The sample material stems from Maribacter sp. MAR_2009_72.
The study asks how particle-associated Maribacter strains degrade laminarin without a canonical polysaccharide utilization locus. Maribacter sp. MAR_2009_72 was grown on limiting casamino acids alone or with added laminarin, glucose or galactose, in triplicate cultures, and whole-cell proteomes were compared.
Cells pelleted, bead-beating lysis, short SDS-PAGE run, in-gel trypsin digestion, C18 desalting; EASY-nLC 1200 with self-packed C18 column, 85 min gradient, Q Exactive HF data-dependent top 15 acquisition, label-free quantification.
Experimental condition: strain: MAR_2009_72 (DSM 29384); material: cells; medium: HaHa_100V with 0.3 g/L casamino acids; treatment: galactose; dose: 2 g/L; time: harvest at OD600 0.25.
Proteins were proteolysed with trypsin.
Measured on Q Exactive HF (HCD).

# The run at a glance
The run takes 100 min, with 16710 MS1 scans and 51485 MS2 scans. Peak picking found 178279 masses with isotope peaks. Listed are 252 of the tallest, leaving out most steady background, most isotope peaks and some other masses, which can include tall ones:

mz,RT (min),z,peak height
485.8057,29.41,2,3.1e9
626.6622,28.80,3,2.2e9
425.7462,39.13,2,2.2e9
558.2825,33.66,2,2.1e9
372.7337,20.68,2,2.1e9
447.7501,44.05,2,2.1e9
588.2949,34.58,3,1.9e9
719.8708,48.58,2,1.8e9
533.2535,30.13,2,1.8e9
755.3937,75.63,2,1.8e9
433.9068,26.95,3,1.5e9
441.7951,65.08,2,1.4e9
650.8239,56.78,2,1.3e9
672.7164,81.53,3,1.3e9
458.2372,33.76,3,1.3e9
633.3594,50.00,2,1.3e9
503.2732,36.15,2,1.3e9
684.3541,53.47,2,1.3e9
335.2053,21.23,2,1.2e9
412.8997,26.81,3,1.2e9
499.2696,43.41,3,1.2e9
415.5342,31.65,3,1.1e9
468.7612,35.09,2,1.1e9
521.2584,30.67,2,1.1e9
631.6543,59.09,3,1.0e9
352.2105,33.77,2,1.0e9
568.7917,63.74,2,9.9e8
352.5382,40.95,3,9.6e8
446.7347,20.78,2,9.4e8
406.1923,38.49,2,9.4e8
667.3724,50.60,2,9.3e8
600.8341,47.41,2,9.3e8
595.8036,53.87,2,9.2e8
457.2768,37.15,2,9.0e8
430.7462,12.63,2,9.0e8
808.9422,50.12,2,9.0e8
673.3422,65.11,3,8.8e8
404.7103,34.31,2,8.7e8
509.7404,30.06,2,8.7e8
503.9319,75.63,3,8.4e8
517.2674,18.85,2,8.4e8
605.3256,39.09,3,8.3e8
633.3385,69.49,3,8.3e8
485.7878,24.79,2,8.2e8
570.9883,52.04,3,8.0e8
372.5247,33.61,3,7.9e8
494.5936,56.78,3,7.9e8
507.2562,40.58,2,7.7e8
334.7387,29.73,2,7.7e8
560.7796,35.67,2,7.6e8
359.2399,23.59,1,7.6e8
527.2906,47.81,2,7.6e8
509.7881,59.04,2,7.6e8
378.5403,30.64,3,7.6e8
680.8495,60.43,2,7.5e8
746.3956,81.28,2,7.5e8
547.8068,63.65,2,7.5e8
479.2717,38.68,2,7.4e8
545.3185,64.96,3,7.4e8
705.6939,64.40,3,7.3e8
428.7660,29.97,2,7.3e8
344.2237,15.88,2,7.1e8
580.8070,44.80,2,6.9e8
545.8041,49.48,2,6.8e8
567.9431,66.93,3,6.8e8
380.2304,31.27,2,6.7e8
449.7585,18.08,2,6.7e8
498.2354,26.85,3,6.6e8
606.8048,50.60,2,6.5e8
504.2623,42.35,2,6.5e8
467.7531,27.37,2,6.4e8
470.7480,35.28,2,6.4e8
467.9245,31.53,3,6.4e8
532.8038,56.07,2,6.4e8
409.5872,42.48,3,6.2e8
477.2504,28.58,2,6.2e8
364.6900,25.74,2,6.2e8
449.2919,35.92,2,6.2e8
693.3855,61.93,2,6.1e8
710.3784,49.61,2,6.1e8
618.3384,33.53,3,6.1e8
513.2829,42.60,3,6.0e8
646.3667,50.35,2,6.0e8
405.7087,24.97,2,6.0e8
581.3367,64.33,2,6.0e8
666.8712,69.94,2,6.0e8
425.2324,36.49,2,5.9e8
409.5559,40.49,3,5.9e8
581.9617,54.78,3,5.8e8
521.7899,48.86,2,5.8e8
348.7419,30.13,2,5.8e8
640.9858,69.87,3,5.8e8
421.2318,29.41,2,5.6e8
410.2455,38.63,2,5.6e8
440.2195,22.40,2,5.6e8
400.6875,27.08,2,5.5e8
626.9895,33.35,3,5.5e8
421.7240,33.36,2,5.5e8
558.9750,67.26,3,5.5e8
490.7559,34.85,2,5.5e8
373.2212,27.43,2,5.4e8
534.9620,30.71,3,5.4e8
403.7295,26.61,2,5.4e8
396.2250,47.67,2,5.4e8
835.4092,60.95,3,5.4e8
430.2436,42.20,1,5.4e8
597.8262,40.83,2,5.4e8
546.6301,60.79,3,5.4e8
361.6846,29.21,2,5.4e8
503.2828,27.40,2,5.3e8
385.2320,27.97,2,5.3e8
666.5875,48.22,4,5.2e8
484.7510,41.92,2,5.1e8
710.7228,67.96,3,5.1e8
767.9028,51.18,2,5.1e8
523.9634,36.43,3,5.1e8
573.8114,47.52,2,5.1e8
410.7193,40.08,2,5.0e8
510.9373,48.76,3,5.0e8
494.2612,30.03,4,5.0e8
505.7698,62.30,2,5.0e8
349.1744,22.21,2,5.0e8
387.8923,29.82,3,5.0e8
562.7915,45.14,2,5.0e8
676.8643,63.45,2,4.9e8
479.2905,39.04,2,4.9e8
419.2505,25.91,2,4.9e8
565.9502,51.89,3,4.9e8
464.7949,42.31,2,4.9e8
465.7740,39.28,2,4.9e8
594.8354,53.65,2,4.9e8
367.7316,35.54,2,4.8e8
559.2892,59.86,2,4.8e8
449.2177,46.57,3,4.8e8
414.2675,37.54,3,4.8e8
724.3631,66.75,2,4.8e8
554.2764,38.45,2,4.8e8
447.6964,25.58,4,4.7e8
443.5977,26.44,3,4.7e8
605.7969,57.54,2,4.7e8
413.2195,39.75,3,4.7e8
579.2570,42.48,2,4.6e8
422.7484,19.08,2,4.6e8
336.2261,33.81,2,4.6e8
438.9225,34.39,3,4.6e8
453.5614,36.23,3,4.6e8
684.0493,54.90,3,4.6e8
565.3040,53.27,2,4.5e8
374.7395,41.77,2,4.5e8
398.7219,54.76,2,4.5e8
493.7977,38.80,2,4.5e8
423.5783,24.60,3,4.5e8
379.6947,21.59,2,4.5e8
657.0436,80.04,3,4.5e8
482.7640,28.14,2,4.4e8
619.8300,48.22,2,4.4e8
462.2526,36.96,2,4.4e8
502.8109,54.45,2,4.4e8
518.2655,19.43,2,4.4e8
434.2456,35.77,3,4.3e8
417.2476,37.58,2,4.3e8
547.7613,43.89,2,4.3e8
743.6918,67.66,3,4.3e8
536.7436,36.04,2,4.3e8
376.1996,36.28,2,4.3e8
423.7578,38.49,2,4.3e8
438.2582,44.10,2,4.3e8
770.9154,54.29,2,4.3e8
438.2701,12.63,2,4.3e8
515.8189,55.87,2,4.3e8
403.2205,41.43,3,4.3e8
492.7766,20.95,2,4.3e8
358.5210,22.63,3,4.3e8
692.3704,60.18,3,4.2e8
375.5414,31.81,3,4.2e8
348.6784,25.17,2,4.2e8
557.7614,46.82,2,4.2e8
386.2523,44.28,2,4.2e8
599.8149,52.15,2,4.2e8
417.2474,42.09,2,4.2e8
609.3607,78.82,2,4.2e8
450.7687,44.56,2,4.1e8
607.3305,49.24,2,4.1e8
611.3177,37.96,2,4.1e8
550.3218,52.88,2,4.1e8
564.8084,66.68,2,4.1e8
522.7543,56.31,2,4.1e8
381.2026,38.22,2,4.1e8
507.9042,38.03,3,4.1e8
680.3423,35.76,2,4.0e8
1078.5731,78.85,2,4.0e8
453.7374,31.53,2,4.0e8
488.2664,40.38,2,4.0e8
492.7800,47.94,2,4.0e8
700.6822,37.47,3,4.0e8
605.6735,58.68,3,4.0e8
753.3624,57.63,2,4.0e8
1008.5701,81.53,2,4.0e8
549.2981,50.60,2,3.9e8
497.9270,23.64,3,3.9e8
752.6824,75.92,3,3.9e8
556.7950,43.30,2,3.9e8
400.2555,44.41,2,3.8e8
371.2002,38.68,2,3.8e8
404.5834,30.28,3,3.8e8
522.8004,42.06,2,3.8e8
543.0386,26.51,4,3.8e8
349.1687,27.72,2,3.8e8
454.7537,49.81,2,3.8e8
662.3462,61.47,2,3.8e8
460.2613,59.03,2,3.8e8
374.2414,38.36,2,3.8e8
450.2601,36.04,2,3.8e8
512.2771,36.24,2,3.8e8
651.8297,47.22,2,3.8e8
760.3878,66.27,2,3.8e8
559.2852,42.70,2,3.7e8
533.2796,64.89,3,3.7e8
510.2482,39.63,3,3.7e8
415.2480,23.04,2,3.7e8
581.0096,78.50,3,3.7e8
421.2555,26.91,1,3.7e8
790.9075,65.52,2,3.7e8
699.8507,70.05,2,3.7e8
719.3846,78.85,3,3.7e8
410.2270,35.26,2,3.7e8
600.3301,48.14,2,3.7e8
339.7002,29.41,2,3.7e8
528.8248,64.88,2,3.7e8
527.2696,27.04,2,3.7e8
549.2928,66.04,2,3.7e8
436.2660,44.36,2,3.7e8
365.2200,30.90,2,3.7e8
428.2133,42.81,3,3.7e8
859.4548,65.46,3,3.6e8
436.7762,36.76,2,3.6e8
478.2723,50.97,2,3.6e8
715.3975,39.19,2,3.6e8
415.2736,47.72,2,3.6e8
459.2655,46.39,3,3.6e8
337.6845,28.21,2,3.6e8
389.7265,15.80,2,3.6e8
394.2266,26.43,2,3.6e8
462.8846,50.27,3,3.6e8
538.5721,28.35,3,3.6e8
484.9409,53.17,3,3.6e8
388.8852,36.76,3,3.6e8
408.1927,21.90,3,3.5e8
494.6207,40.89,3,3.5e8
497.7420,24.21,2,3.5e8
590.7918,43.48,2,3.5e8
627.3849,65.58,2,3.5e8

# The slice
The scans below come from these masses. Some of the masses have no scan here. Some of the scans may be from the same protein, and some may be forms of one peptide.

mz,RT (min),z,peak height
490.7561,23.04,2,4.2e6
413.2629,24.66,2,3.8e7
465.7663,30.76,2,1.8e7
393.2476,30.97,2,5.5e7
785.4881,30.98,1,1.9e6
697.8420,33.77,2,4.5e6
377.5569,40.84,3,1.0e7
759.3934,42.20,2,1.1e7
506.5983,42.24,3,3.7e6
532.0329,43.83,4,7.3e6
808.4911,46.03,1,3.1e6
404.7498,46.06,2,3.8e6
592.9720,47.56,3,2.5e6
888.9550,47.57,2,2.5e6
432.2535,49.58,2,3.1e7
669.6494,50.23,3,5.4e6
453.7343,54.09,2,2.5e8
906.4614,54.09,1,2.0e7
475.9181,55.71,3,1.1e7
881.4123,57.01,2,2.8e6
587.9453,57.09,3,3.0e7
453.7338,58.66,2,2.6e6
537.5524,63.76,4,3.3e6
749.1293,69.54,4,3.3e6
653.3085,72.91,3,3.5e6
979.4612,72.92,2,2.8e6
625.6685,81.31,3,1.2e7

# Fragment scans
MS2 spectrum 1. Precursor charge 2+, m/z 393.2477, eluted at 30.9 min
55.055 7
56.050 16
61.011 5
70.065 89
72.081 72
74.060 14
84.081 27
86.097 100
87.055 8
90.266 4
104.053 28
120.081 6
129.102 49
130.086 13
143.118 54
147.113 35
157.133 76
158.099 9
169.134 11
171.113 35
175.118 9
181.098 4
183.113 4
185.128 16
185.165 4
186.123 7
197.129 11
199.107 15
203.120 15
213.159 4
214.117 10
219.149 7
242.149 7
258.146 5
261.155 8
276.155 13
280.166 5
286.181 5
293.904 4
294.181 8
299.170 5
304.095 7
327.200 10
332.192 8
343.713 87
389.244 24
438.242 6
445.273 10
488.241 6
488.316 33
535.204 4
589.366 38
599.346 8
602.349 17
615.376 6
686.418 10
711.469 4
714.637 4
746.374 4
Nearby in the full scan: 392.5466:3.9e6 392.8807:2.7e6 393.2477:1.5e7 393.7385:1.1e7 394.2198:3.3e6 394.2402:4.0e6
Peak assignments: {"72.081": "imm. V", "84.081": "imm. K-NH3", "86.097": "imm. L/I", "87.055": "imm. N", "129.102": "y1-H2O", "130.086": "y1-NH3", "143.118": "a2", "147.113": "y1", "171.113": "b2", "242.149": "b3", "261.155": "y2", "299.170": "internal-LAN", "332.192": "y3", "445.273": "y4", "615.376": "y6"}
Putative peptide: GLAVLANK
Confidence in the match: 85%

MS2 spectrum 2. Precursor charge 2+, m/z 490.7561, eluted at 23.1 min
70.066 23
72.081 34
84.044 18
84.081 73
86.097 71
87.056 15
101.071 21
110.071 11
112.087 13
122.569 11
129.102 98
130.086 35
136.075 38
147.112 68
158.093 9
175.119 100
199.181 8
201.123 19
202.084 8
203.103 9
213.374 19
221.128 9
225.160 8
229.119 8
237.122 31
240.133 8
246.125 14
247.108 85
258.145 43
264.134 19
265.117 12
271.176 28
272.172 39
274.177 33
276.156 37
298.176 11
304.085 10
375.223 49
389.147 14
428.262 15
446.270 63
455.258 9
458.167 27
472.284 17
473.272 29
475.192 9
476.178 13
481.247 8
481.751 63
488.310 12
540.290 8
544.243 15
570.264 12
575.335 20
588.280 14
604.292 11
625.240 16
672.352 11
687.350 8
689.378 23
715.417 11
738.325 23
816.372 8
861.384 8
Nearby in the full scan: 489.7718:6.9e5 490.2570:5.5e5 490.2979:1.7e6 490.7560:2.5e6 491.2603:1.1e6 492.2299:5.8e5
Peak assignments: {"72.081": "imm. V", "84.044": "imm. E-H2O", "84.081": "imm. K-NH3", "86.097": "imm. L/I", "87.056": "imm. N", "101.071": "a1", "129.102": "y1-H2O", "130.086": "y1-NH3", "136.075": "imm. Y", "147.112": "y1", "258.145": "y2-H2O", "264.134": "a2", "276.156": "y2", "375.223": "y3", "389.147": "b3-NH3", "475.192": "b4-H2O", "476.178": "b4-NH3", "481.751": "parent-H2O++", "488.310": "y4", "575.335": "y5", "588.280": "b5-H2O", "672.352": "y6-NH3", "687.350": "b6-H2O", "689.378": "y6"}
Putative peptide: QYNSIVEK
Confidence in the match: 98%

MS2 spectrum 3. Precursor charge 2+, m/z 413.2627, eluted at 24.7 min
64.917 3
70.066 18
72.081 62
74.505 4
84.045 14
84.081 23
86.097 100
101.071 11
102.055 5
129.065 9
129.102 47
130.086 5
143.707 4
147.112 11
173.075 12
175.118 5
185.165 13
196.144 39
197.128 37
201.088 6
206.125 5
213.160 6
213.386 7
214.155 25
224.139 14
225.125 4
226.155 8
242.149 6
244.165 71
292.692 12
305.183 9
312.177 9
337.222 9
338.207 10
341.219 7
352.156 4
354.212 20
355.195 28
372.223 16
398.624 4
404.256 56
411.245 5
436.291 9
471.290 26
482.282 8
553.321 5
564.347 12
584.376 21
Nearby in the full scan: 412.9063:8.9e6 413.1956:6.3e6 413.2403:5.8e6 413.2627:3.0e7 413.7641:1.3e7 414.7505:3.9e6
Peak assignments: {"70.066": "imm. P", "72.081": "imm. V", "84.045": "imm. Q-NH3", "84.081": "imm. K-NH3", "86.097": "imm. L/I", "101.071": "a1", "129.102": "y1-H2O", "130.086": "y1-NH3", "147.112": "y1", "185.165": "internal-LV-CO", "213.160": "internal-LV", "214.155": "a2", "224.139": "b2-H2O", "225.125": "b2-NH3", "226.155": "y2-H2O", "242.149": "b2", "244.165": "y2", "292.692": "y5++", "337.222": "b3-H2O", "338.207": "b3-NH3", "341.219": "internal-LVQ", "354.212": "y3-H2O", "355.195": "y3-NH3", "372.223": "y3", "404.256": "parent-H2O++", "436.291": "b4-H2O", "471.290": "y4", "564.347": "b5-H2O", "584.376": "y5"}
Putative peptide: QILVQPK
Confidence in the match: 99%

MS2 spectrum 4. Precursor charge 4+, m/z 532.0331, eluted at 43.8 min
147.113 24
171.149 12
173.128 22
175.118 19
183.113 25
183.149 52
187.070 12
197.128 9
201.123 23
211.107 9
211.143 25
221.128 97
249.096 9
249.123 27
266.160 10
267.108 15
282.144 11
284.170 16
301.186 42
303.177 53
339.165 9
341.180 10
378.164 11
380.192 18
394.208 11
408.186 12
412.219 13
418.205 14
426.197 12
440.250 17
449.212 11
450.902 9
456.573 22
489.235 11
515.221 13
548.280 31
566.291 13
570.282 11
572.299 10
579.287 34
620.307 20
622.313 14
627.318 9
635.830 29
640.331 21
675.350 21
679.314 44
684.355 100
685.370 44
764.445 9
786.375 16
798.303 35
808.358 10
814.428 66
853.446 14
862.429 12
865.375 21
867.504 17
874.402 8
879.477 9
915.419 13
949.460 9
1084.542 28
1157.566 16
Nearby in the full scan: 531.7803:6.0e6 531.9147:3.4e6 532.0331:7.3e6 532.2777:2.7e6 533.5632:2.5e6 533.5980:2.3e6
Peak assignments: {"147.113": "y1", "201.123": "a2", "211.107": "b2-H2O", "266.160": "y2-H2O", "282.144": "b3-H2O", "284.170": "y2", "339.165": "b4-H2O", "426.197": "b5-H2O", "456.573": "y11+++", "489.235": "internal-PLYD", "570.282": "y9-H2O++", "579.287": "y9++", "627.318": "y10-NH3++", "635.830": "y10++", "640.331": "b7-H2O", "675.350": "y11-H2O++", "684.355": "y11++", "764.445": "y6", "879.477": "y7", "1157.566": "y9"}
Putative peptide: EVAGSITVPLYDDRPVQHK isolated at M+1
Confidence in the match: 90%

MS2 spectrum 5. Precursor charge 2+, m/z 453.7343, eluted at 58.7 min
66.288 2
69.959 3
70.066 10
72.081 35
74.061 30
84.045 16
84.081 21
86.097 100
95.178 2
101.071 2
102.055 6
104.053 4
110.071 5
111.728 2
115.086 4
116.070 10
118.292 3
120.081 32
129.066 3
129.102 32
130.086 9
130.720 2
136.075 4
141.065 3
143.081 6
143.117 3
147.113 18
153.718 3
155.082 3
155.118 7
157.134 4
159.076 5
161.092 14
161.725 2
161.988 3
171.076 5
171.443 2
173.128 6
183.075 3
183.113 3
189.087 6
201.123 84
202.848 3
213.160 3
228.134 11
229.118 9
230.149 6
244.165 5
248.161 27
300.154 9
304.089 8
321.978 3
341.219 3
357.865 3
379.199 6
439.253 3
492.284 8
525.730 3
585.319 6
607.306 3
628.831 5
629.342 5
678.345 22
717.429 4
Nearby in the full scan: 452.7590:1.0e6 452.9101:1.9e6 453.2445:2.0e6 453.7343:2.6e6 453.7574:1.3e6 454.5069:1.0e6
Peak assignments: {"74.061": "imm. T", "84.081": "imm. K-NH3", "86.097": "imm. L/I", "104.053": "imm. M", "129.102": "y1-H2O", "130.086": "y1-NH3", "147.113": "y1", "201.123": "a2", "229.118": "b2", "230.149": "y2-H2O", "248.161": "y2", "300.154": "b3", "379.199": "y3", "492.284": "y4", "607.306": "y5", "678.345": "y6"}
Putative peptide: DIADLMTK
Confidence in the match: 99%

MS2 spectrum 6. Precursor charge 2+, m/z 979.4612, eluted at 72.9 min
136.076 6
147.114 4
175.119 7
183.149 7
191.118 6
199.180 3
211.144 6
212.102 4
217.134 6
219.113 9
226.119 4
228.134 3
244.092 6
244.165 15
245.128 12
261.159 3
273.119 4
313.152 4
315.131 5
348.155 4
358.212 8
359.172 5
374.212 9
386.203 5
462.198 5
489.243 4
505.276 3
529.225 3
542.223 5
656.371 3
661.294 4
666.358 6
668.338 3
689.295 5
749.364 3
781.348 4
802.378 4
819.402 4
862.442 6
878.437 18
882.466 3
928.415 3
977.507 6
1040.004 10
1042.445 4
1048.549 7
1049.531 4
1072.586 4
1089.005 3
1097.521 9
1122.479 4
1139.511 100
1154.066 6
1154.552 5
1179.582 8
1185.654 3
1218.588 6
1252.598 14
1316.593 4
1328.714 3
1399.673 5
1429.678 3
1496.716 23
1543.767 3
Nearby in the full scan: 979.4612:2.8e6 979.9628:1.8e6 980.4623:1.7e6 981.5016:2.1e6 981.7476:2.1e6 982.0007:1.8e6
Peak assignments: {"136.076": "imm. Y", "175.119": "y1", "183.149": "internal-LP-CO", "191.118": "a2", "211.144": "internal-LP", "212.102": "internal-NP", "217.134": "internal-PF-CO", "219.113": "b2", "244.092": "internal-EN", "245.128": "internal-PF", "261.159": "internal-FL", "315.131": "internal-AEN", "348.155": "b3", "358.212": "internal-PFL", "359.172": "internal-NPF", "374.212": "y3", "462.198": "b4", "489.243": "y4", "542.223": "b5-NH3", "689.295": "b6-NH3", "781.348": "y6", "802.378": "b7-NH3", "819.402": "b7", "928.415": "y7", "1122.479": "y9-NH3", "1139.511": "y9", "1252.598": "y10", "1399.673": "y11", "1496.716": "y12"}
Putative peptide: FAENPFLPNFYEDQAR
Confidence in the match: 99%

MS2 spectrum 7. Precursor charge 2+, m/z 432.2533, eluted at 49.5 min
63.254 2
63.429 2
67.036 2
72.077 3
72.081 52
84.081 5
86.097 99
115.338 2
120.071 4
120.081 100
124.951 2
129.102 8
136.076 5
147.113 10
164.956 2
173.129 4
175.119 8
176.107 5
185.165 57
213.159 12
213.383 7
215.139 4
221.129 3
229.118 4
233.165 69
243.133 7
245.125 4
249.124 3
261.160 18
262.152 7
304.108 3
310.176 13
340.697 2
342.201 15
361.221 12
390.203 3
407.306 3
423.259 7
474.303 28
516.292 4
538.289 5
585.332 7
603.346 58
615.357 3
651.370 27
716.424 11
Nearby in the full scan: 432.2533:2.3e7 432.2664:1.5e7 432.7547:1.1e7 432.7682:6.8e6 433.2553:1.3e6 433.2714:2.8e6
Peak assignments: {"72.081": "imm. V", "86.097": "imm. L/I", "120.081": "imm. F", "175.119": "y1", "185.165": "internal-LV-CO", "213.159": "internal-LV", "215.139": "internal-LE-CO", "233.165": "a2", "243.133": "internal-LE", "245.125": "y2-NH3", "261.160": "b2", "262.152": "y2", "342.201": "internal-ELV", "361.221": "y3", "390.203": "b3", "474.303": "y4", "585.332": "y5-H2O", "603.346": "y5", "716.424": "y6"}
Putative peptide: FLELVSR
Confidence in the match: 85%
Could also be: FIELVSR [15%]
Mass alone cannot separate the I and L versions.
Protein: Uncharacterized protein (SAMN05192540_1035, A0A1H4KQ35, Maribacter dokdonensis)

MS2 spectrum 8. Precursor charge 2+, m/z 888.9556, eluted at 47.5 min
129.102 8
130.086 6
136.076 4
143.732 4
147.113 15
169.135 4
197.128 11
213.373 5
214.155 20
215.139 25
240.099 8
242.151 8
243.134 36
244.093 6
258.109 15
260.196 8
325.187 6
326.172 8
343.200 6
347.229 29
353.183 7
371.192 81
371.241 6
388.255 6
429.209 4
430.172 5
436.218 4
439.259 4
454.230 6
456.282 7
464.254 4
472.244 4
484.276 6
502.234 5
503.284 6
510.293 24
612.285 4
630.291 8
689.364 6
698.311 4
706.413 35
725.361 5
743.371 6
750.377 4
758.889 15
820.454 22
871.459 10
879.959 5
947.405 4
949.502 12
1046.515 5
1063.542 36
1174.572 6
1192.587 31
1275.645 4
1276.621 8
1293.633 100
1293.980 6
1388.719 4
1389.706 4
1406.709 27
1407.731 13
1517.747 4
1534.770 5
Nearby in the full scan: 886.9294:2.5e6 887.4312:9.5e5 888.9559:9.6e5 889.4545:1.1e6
Peak assignments: {"129.102": "y1-H2O", "130.086": "y1-NH3", "136.076": "imm. Y", "147.113": "y1", "169.135": "internal-PV-CO", "197.128": "internal-PV", "214.155": "internal-QI-CO", "215.139": "a2", "240.099": "internal-EQ-H2O", "242.151": "internal-QI", "243.134": "b2", "244.093": "internal-EN", "258.109": "internal-EQ", "260.196": "y2", "343.200": "a3", "347.229": "y3", "353.183": "b3-H2O", "371.192": "b3", "456.282": "a4", "484.276": "b4", "510.293": "y4", "706.413": "y6", "758.889": "y13-H2O++", "820.454": "y7", "949.502": "y8", "1046.515": "y9-NH3", "1063.542": "y9", "1174.572": "y10-H2O", "1192.587": "y10", "1293.633": "y11", "1406.709": "y12", "1517.747": "y13-NH3", "1534.770": "y13"}
Putative peptide: IEQITENENPVYSIK
Confidence in the match: 99%

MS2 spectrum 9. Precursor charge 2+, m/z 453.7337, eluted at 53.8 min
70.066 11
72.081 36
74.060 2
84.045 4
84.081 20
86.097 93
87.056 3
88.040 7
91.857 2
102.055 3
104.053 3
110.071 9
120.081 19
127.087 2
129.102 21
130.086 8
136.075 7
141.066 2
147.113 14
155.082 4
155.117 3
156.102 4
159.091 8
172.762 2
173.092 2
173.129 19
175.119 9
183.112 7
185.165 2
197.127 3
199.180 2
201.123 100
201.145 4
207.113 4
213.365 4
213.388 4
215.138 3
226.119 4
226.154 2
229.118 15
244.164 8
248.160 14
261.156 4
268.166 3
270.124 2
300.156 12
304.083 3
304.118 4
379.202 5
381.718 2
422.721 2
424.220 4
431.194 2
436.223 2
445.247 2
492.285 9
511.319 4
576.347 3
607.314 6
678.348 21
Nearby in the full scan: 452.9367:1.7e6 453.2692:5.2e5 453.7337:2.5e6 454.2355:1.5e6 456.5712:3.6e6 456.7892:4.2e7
The same precursor as scan 5, but 5 min earlier. The peaks in common include scan 5's b2, b3, y1, y2, y3, y4, y5 and y6.
Peak assignments: {"74.060": "imm. T", "84.081": "imm. K-NH3", "86.097": "imm. L/I", "88.040": "a1", "104.053": "imm. M", "129.102": "y1-H2O", "130.086": "y1-NH3", "147.113": "y1", "201.123": "a2", "229.118": "b2", "248.160": "y2", "300.156": "b3", "379.202": "y3", "431.194": "internal-ADLM", "492.285": "y4", "607.314": "y5", "678.348": "y6"}
Putative peptide: DIADLMTK
Confidence in the match: 99%

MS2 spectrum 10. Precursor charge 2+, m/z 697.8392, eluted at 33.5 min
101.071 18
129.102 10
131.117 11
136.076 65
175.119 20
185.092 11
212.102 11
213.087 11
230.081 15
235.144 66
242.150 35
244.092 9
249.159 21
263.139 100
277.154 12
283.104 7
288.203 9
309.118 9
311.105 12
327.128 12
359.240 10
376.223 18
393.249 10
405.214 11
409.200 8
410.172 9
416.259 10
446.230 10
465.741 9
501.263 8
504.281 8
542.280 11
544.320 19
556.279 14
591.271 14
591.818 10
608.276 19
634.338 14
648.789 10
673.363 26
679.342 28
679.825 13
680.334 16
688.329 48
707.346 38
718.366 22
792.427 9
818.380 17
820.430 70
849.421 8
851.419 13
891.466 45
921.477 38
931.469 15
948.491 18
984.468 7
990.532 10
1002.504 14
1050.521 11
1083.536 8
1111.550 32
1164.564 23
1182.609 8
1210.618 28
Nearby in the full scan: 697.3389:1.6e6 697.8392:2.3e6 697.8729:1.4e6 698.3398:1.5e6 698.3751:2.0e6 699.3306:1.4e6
Peak assignments: {"101.071": "a1", "175.119": "y1", "212.102": "b2-H2O", "213.087": "b2-NH3", "288.203": "y2", "327.128": "b3-NH3", "416.259": "y3", "544.320": "y4", "673.363": "y5", "688.329": "parent-H2O++", "820.430": "y6", "921.477": "y7", "1050.521": "y8", "1164.564": "y9"}
Putative peptide: QTNETFEQQLR isolated at M+1
Confidence in the match: 99%

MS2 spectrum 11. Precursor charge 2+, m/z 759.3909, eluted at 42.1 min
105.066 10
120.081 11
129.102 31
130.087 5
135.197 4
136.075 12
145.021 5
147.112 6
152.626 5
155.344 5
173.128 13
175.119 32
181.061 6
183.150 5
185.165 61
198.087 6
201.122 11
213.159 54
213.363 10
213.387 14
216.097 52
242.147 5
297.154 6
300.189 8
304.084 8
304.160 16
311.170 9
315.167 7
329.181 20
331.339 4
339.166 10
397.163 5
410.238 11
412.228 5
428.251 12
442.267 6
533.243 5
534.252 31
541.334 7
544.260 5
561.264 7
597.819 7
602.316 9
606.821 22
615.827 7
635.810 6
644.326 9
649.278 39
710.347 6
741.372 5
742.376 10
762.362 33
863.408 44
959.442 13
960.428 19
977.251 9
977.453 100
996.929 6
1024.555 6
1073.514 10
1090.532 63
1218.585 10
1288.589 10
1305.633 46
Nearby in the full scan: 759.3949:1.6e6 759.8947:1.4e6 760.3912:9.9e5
Peak assignments: {"173.128": "internal-LS-CO", "175.119": "y1", "185.165": "a2", "198.087": "internal-SQ-H2O", "201.122": "internal-LS", "213.159": "b2", "216.097": "internal-SQ", "242.147": "internal-QL", "300.189": "b3", "304.160": "y2", "311.170": "internal-LSQ-H2O", "329.181": "internal-LSQ", "410.238": "b4-H2O", "428.251": "b4", "442.267": "internal-LSQL", "534.252": "y4", "541.334": "b5", "649.278": "y5", "762.362": "y6", "863.408": "y7", "959.442": "y8-H2O", "960.428": "y8-NH3", "977.453": "y8", "1073.514": "y9-NH3", "1090.532": "y9", "1218.585": "y10", "1288.589": "y11-NH3", "1305.633": "y11"}
Putative peptide: VLSQLNTIDTEER
Confidence in the match: 99%
Protein: Uncharacterized protein (SAMN05192540_1035, A0A1H4KQ35, Maribacter dokdonensis)

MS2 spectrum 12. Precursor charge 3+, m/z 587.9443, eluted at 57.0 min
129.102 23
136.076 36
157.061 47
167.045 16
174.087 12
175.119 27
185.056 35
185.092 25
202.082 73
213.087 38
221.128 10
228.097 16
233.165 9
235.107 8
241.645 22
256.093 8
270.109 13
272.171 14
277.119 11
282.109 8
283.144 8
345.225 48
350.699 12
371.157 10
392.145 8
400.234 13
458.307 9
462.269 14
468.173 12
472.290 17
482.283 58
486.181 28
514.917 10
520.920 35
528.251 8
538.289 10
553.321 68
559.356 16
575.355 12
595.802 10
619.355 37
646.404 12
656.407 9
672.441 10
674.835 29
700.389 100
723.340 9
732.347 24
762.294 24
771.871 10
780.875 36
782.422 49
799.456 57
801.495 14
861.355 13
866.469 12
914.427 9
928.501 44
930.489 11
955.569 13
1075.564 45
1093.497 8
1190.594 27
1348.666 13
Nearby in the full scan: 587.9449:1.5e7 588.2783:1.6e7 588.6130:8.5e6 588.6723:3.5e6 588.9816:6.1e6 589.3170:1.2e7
Peak assignments: {"174.087": "a2", "175.119": "y1", "185.056": "b2-NH3", "185.092": "internal-PD-CO", "202.082": "b2", "213.087": "internal-PD", "241.645": "y4++", "270.109": "internal-PDG", "277.119": "internal-FE", "282.109": "b3-NH3", "345.225": "y3", "350.699": "y6++", "371.157": "internal-PDGT", "392.145": "internal-DFE", "400.234": "y7++", "482.283": "y4", "486.181": "internal-PDGTD", "520.920": "y14+++", "538.289": "y9++", "553.321": "y5", "595.802": "y10++", "674.835": "y12++", "700.389": "y6", "723.340": "y13-H2O++", "732.347": "y13++", "771.871": "y14-H2O++", "780.875": "y14++", "799.456": "y7", "928.501": "y8", "1075.564": "y9", "1190.594": "y10", "1348.666": "y12"}
Putative peptide: SNPDGTDFEVFAHGLR
Confidence in the match: 99%

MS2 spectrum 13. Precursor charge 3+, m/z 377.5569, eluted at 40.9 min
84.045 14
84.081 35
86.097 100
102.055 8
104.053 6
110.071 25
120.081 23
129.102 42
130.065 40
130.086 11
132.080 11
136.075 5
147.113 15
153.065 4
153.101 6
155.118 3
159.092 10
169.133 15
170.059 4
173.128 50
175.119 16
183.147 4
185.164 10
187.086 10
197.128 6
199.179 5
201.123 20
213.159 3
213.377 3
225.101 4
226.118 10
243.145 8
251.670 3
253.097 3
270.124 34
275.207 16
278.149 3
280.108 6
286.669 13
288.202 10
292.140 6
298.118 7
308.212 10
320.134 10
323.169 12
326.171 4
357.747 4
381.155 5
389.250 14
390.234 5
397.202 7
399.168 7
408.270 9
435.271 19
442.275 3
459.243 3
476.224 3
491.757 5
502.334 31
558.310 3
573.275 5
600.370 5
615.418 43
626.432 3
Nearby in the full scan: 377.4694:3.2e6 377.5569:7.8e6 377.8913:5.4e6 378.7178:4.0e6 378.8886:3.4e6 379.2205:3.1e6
Peak assignments: {"84.045": "imm. E-H2O", "84.081": "imm. K-NH3", "86.097": "imm. L/I", "102.055": "a1", "129.102": "y1-H2O", "130.086": "y1-NH3", "147.113": "y1", "159.092": "imm. W", "251.670": "y4++", "275.207": "y2", "298.118": "b2-H2O", "308.212": "y5++", "357.747": "y6++", "389.250": "y3", "399.168": "b3-H2O", "408.270": "y7++", "502.334": "y4", "615.418": "y5"}
Putative peptide: EWTVILNKK
Confidence in the match: 99%

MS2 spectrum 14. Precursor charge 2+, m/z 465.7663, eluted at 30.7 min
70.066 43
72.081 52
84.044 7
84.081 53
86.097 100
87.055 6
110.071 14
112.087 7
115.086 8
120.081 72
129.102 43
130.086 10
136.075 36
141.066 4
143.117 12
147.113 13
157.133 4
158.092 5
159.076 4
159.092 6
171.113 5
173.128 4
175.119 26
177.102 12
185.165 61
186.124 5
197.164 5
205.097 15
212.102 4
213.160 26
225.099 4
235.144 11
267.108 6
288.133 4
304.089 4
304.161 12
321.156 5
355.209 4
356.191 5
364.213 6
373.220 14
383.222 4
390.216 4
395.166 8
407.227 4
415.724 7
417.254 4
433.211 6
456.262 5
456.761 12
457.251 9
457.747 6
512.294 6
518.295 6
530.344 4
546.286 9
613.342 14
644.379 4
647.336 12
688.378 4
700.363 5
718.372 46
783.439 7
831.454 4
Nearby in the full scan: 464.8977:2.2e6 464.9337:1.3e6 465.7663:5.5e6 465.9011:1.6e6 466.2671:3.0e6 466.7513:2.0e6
Peak assignments: {"72.081": "imm. V", "84.044": "imm. E-H2O", "86.097": "imm. L/I", "112.087": "imm. R-NH3", "158.092": "y1-NH3", "175.119": "y1", "185.165": "a2", "213.160": "b2", "304.161": "y2", "407.227": "y7-H2O++", "456.761": "parent-H2O++", "457.251": "parent-NH3++", "546.286": "y4", "647.336": "y5", "700.363": "y6-H2O", "718.372": "y6", "831.454": "y7"}
Putative peptide: VLATLEER
Confidence in the match: 99%

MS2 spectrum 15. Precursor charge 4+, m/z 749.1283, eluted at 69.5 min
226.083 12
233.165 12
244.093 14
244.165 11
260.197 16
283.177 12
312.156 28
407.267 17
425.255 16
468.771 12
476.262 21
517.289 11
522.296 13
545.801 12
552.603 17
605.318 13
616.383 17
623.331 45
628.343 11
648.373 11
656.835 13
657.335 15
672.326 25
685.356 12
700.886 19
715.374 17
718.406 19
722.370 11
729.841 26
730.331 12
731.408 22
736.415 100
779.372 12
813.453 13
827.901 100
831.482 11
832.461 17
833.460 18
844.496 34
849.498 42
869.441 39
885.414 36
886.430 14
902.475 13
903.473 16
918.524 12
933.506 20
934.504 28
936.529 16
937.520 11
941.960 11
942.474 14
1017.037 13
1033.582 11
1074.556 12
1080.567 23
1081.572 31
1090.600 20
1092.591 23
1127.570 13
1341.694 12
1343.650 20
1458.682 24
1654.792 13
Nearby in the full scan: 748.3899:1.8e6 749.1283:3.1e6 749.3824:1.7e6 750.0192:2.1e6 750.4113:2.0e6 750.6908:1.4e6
Peak assignments: {"226.083": "internal-EN-H2O", "244.093": "internal-EN", "260.197": "y2", "312.156": "internal-DPV", "407.267": "y3", "425.255": "b7++", "468.771": "b8++", "476.262": "b4", "522.296": "y4", "605.318": "b5-H2O", "623.331": "b5", "672.326": "y11++", "685.356": "y5", "718.406": "b6-H2O", "729.841": "y12++", "736.415": "b6", "779.372": "y13++", "813.453": "y6", "827.901": "y14++", "831.482": "b7-H2O", "832.461": "b7-NH3", "833.460": "b7-NH3 13C", "849.498": "b7", "885.414": "y15++", "918.524": "b8-H2O", "936.529": "b8", "941.960": "y16++", "1092.591": "b10-H2O", "1127.570": "y9", "1343.650": "y11", "1458.682": "y12", "1654.792": "y14"}
Putative peptide: HPQIFILSSSLDPVDSENAEKYDFIK isolated at M+1
Confidence in the match: 99%

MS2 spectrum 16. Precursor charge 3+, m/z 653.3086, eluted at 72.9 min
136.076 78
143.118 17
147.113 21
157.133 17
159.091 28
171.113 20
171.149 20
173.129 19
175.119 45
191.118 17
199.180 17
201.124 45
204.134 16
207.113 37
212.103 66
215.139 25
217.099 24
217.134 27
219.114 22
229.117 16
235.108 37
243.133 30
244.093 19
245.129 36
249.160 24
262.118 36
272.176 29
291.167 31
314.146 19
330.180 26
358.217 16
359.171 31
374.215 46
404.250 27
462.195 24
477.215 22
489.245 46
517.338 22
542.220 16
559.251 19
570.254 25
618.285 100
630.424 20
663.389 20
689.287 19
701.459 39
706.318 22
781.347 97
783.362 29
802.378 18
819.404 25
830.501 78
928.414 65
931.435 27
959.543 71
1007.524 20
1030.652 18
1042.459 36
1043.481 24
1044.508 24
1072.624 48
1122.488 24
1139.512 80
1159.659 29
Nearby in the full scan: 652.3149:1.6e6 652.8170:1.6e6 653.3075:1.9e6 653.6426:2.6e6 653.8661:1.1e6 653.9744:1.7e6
Same neutral mass as scan 6, in a different charge state and at about the same time. Shared peaks include scan 6's b4, b7, y1, y3, y4, y6, y7 and y9.
Peak assignments: {"136.076": "imm. Y", "175.119": "y1", "191.118": "a2", "212.103": "internal-NP", "217.134": "internal-PF-CO", "219.114": "b2", "244.093": "internal-EN", "245.129": "internal-PF", "262.118": "internal-NF", "359.171": "internal-NPF", "374.215": "y3", "462.195": "b4", "489.245": "y4", "542.220": "b5-NH3", "559.251": "b5", "570.254": "y9++", "618.285": "y5", "689.287": "b6-NH3", "706.318": "b6", "781.347": "y6", "802.378": "b7-NH3", "819.404": "b7", "928.414": "y7", "1042.459": "y8", "1122.488": "y9-NH3", "1139.512": "y9"}
Putative peptide: FAENPFLPNFYEDQAR
Confidence in the match: 99%

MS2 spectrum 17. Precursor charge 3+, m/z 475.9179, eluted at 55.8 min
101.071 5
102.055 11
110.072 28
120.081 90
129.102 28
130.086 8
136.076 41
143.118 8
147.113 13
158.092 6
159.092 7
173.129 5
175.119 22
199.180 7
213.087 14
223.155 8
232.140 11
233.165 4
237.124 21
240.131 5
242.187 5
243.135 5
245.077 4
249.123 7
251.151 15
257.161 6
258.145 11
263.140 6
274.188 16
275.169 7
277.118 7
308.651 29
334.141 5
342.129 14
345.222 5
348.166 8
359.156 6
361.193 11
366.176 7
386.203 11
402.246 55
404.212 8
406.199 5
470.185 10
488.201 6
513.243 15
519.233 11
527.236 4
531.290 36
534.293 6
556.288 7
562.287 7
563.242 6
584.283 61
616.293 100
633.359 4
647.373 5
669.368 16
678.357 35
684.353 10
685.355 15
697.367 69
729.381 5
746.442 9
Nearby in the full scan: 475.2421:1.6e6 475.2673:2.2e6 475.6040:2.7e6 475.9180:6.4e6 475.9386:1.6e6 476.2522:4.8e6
Peak assignments: {"101.071": "imm. Q", "102.055": "imm. E", "110.072": "imm. H", "120.081": "imm. F", "129.102": "y1-H2O", "130.086": "y1-NH3", "147.113": "y1", "213.087": "internal-PD", "223.155": "a2", "245.077": "internal-DE", "251.151": "b2", "257.161": "y2-H2O", "258.145": "y2-NH3", "275.169": "y2", "308.651": "y5++", "334.141": "internal-DFA", "342.129": "internal-PDE", "348.166": "b3-H2O", "366.176": "b3", "386.203": "y3-H2O", "404.212": "y3", "470.185": "internal-PDEQ", "513.243": "b4", "519.233": "y4", "556.288": "a5", "584.283": "b5", "616.293": "y5", "669.368": "a6", "697.367": "b6", "729.381": "y6"}
Putative peptide: HLDFALIPDEQK
Confidence in the match: 99%
Likely interfering peptide: IKELYVFEGLGR/3 at m/z 475.27, with y1 175.119, y2 232.140, b2 242.187, y3 345.222, y4 402.246, y5 531.290, b5 647.373, y6 678.357, b6 746.442

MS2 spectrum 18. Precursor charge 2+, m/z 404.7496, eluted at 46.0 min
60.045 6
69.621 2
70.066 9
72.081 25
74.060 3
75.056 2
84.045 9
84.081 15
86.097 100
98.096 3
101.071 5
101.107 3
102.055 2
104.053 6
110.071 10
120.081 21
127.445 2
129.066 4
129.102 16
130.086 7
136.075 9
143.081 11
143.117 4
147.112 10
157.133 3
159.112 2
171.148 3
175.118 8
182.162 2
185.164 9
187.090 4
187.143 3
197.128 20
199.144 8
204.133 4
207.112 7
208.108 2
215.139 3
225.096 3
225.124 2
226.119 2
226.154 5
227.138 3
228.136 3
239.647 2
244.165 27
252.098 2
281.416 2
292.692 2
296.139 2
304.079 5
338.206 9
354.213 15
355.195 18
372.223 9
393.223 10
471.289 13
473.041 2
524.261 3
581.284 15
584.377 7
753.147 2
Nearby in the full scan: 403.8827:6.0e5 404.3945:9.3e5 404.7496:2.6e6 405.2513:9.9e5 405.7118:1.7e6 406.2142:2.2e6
Against scan 3, this peptide measures about 17.03 Da lighter. Shared peaks include scan 3's y1, y2, y3, y4, y5 and y5++. Shifted by that mass: scan 3's b2 to 225.124.
Peak assignments: {"70.066": "imm. P", "72.081": "imm. V", "84.045": "a1", "84.081": "imm. K-NH3", "86.097": "imm. L/I", "101.071": "imm. Q", "101.107": "imm. K", "129.102": "y1-H2O", "130.086": "y1-NH3", "147.112": "y1", "197.128": "a2", "207.112": "b2-H2O", "225.124": "b2", "226.119": "internal-QP", "226.154": "y2-H2O", "227.138": "y2-NH3", "228.136": "internal-VQ", "244.165": "y2", "292.692": "y5++", "338.206": "b3", "354.213": "y3-H2O", "355.195": "y3-NH3", "372.223": "y3", "471.289": "y4", "584.377": "y5"}
Putative peptide: (pyro)-QILVQPK
Confidence in the match: 99%

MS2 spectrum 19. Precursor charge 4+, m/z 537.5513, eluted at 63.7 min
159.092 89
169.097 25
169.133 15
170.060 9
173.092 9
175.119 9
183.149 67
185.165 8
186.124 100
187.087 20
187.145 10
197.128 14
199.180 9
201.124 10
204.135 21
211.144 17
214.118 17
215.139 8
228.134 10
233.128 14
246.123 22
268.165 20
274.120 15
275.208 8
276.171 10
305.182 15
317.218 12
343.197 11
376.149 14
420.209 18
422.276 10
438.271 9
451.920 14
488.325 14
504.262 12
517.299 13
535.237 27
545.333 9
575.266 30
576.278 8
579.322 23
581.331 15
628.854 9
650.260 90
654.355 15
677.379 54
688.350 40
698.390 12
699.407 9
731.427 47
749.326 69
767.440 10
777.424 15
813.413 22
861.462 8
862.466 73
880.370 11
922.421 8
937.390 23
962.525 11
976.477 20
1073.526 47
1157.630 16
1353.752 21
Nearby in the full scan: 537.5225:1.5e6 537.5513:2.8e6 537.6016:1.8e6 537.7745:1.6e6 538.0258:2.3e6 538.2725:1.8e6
Peak assignments: {"186.124": "y2-H2O", "204.135": "y2", "317.218": "y3", "813.413": "b6"}
Putative peptide: IFLFYETLEVNKVSFLGK
Confidence in the match: 35%
Protein: Uncharacterized protein (CJ263_17330, A0A223V9B1, Maribacter cobaltidurans), if the peptide is right
Likely interfering peptide: KVFLWGMVDDDSAK/3 at m/z 537.60, with y3 305.182, y4 420.209, b4 488.325, y5 535.237, y6 650.260, b6 731.427, y7 749.326, b7 862.466, y8 880.370, y9 937.390

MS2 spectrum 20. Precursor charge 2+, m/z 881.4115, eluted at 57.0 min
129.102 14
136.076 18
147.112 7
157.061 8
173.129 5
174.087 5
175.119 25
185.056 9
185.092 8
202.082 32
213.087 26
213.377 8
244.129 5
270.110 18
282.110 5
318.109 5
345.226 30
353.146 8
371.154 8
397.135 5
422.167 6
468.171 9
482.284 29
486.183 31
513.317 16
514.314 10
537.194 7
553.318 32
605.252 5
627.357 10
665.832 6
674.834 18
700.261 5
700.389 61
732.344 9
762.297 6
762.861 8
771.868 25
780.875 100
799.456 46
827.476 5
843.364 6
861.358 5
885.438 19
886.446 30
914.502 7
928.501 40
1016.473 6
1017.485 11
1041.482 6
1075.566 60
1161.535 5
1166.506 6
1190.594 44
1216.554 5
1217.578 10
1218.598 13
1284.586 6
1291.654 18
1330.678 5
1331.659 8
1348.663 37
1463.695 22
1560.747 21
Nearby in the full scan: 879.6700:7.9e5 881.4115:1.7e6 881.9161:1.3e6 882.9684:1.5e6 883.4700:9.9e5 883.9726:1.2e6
Same neutral mass as scan 12, at another charge and at about the same time. The peaks in common include scan 12's y7, y8, y9, y10, y12, y12++, y13++ and y14++.
Peak assignments: {"174.087": "a2", "175.119": "y1", "185.056": "b2-NH3", "185.092": "internal-PD-CO", "202.082": "b2", "213.087": "internal-PD", "270.110": "internal-PDG", "282.110": "b3-NH3", "345.226": "y3", "371.154": "internal-PDGT", "397.135": "b4-NH3", "482.284": "y4", "486.183": "internal-PDGTD", "553.318": "y5", "665.832": "y12-H2O++", "674.834": "y12++", "700.389": "y6", "732.344": "y13++", "771.868": "y14-H2O++", "780.875": "y14++", "799.456": "y7", "928.501": "y8", "1075.566": "y9", "1190.594": "y10", "1291.654": "y11", "1348.663": "y12", "1463.695": "y13", "1560.747": "y14"}
Putative peptide: SNPDGTDFEVFAHGLR
Confidence in the match: 99%

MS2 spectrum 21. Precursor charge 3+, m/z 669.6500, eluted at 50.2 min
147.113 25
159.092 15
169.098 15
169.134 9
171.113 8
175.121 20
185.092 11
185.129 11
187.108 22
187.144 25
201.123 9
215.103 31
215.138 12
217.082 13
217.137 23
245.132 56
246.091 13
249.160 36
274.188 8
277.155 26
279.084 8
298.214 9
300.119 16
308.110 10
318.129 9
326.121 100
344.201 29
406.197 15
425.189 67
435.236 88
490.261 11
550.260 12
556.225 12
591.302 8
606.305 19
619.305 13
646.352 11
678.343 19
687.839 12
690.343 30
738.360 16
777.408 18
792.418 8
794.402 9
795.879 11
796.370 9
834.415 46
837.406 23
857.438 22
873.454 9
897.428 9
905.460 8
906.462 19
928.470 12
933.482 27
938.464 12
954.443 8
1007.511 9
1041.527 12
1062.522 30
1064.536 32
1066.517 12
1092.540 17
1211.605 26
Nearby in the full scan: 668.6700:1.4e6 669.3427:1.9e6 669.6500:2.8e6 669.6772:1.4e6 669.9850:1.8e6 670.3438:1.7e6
Peak assignments: {"175.121": "y1", "187.108": "a2", "215.103": "b2", "300.119": "internal-DTT-H2O", "318.129": "internal-DTT", "435.236": "y3", "550.260": "y4", "606.305": "y10++", "687.839": "y11++", "738.360": "y12++", "795.879": "y13++", "837.406": "y14-H2O++", "906.462": "y7", "954.443": "y16++", "1007.511": "y8", "1064.536": "y9", "1211.605": "y10"}
Putative peptide: VDTTDTYFGTEVKDPYR
Confidence in the match: 99%
Likely interfering peptide: MPKPEIGSVGATFAESEVR/3 at m/z 669.01, with y2 274.188, y4 490.261, y5 619.305, y6 690.343, y10 1066.517

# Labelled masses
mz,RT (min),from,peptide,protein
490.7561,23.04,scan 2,QYNSIVEK,-
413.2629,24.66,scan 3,QILVQPK,-
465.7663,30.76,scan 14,VLATLEER,-
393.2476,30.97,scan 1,GLAVLANK,-
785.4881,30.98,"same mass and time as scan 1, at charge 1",GLAVLANK,-
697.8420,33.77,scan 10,QTNETFEQQLR isolated at M+1,-
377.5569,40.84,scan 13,EWTVILNKK,-
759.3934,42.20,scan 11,VLSQLNTIDTEER,Uncharacterized protein (A0A1H4KQ35)
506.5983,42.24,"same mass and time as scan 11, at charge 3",VLSQLNTIDTEER,Uncharacterized protein (A0A1H4KQ35)
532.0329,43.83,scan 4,EVAGSITVPLYDDRPVQHK isolated at M+1,-
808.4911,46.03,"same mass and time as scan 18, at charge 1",(pyro)-QILVQPK,-
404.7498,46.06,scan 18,(pyro)-QILVQPK,-
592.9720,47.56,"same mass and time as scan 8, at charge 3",IEQITENENPVYSIK,-
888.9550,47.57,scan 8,IEQITENENPVYSIK,-
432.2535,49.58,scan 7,FLELVSR,Uncharacterized protein (A0A1H4KQ35)
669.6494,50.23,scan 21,VDTTDTYFGTEVKDPYR,-
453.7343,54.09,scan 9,DIADLMTK,-
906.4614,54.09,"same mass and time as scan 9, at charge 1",DIADLMTK,-
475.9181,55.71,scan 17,HLDFALIPDEQK,-
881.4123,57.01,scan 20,SNPDGTDFEVFAHGLR,-
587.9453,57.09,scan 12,SNPDGTDFEVFAHGLR,-
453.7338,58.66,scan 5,DIADLMTK,-
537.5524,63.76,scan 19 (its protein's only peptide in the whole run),IFLFYETLEVNKVSFLGK (only a guess),"Uncharacterized protein (A0A223V9B1), if the peptide is right (rests on one peptide)"
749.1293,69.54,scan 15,HPQIFILSSSLDPVDSENAEKYDFIK isolated at M+1,-
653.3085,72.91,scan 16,FAENPFLPNFYEDQAR,-
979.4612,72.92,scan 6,FAENPFLPNFYEDQAR,-
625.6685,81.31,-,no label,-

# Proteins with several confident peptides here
- Scans 7 and 11: 2 peptides of Uncharacterized protein (SAMN05192540_1035, A0A1H4KQ35, Maribacter dokdonensis). These scans cover residues 183-195 and 221-227 of its 230 residues.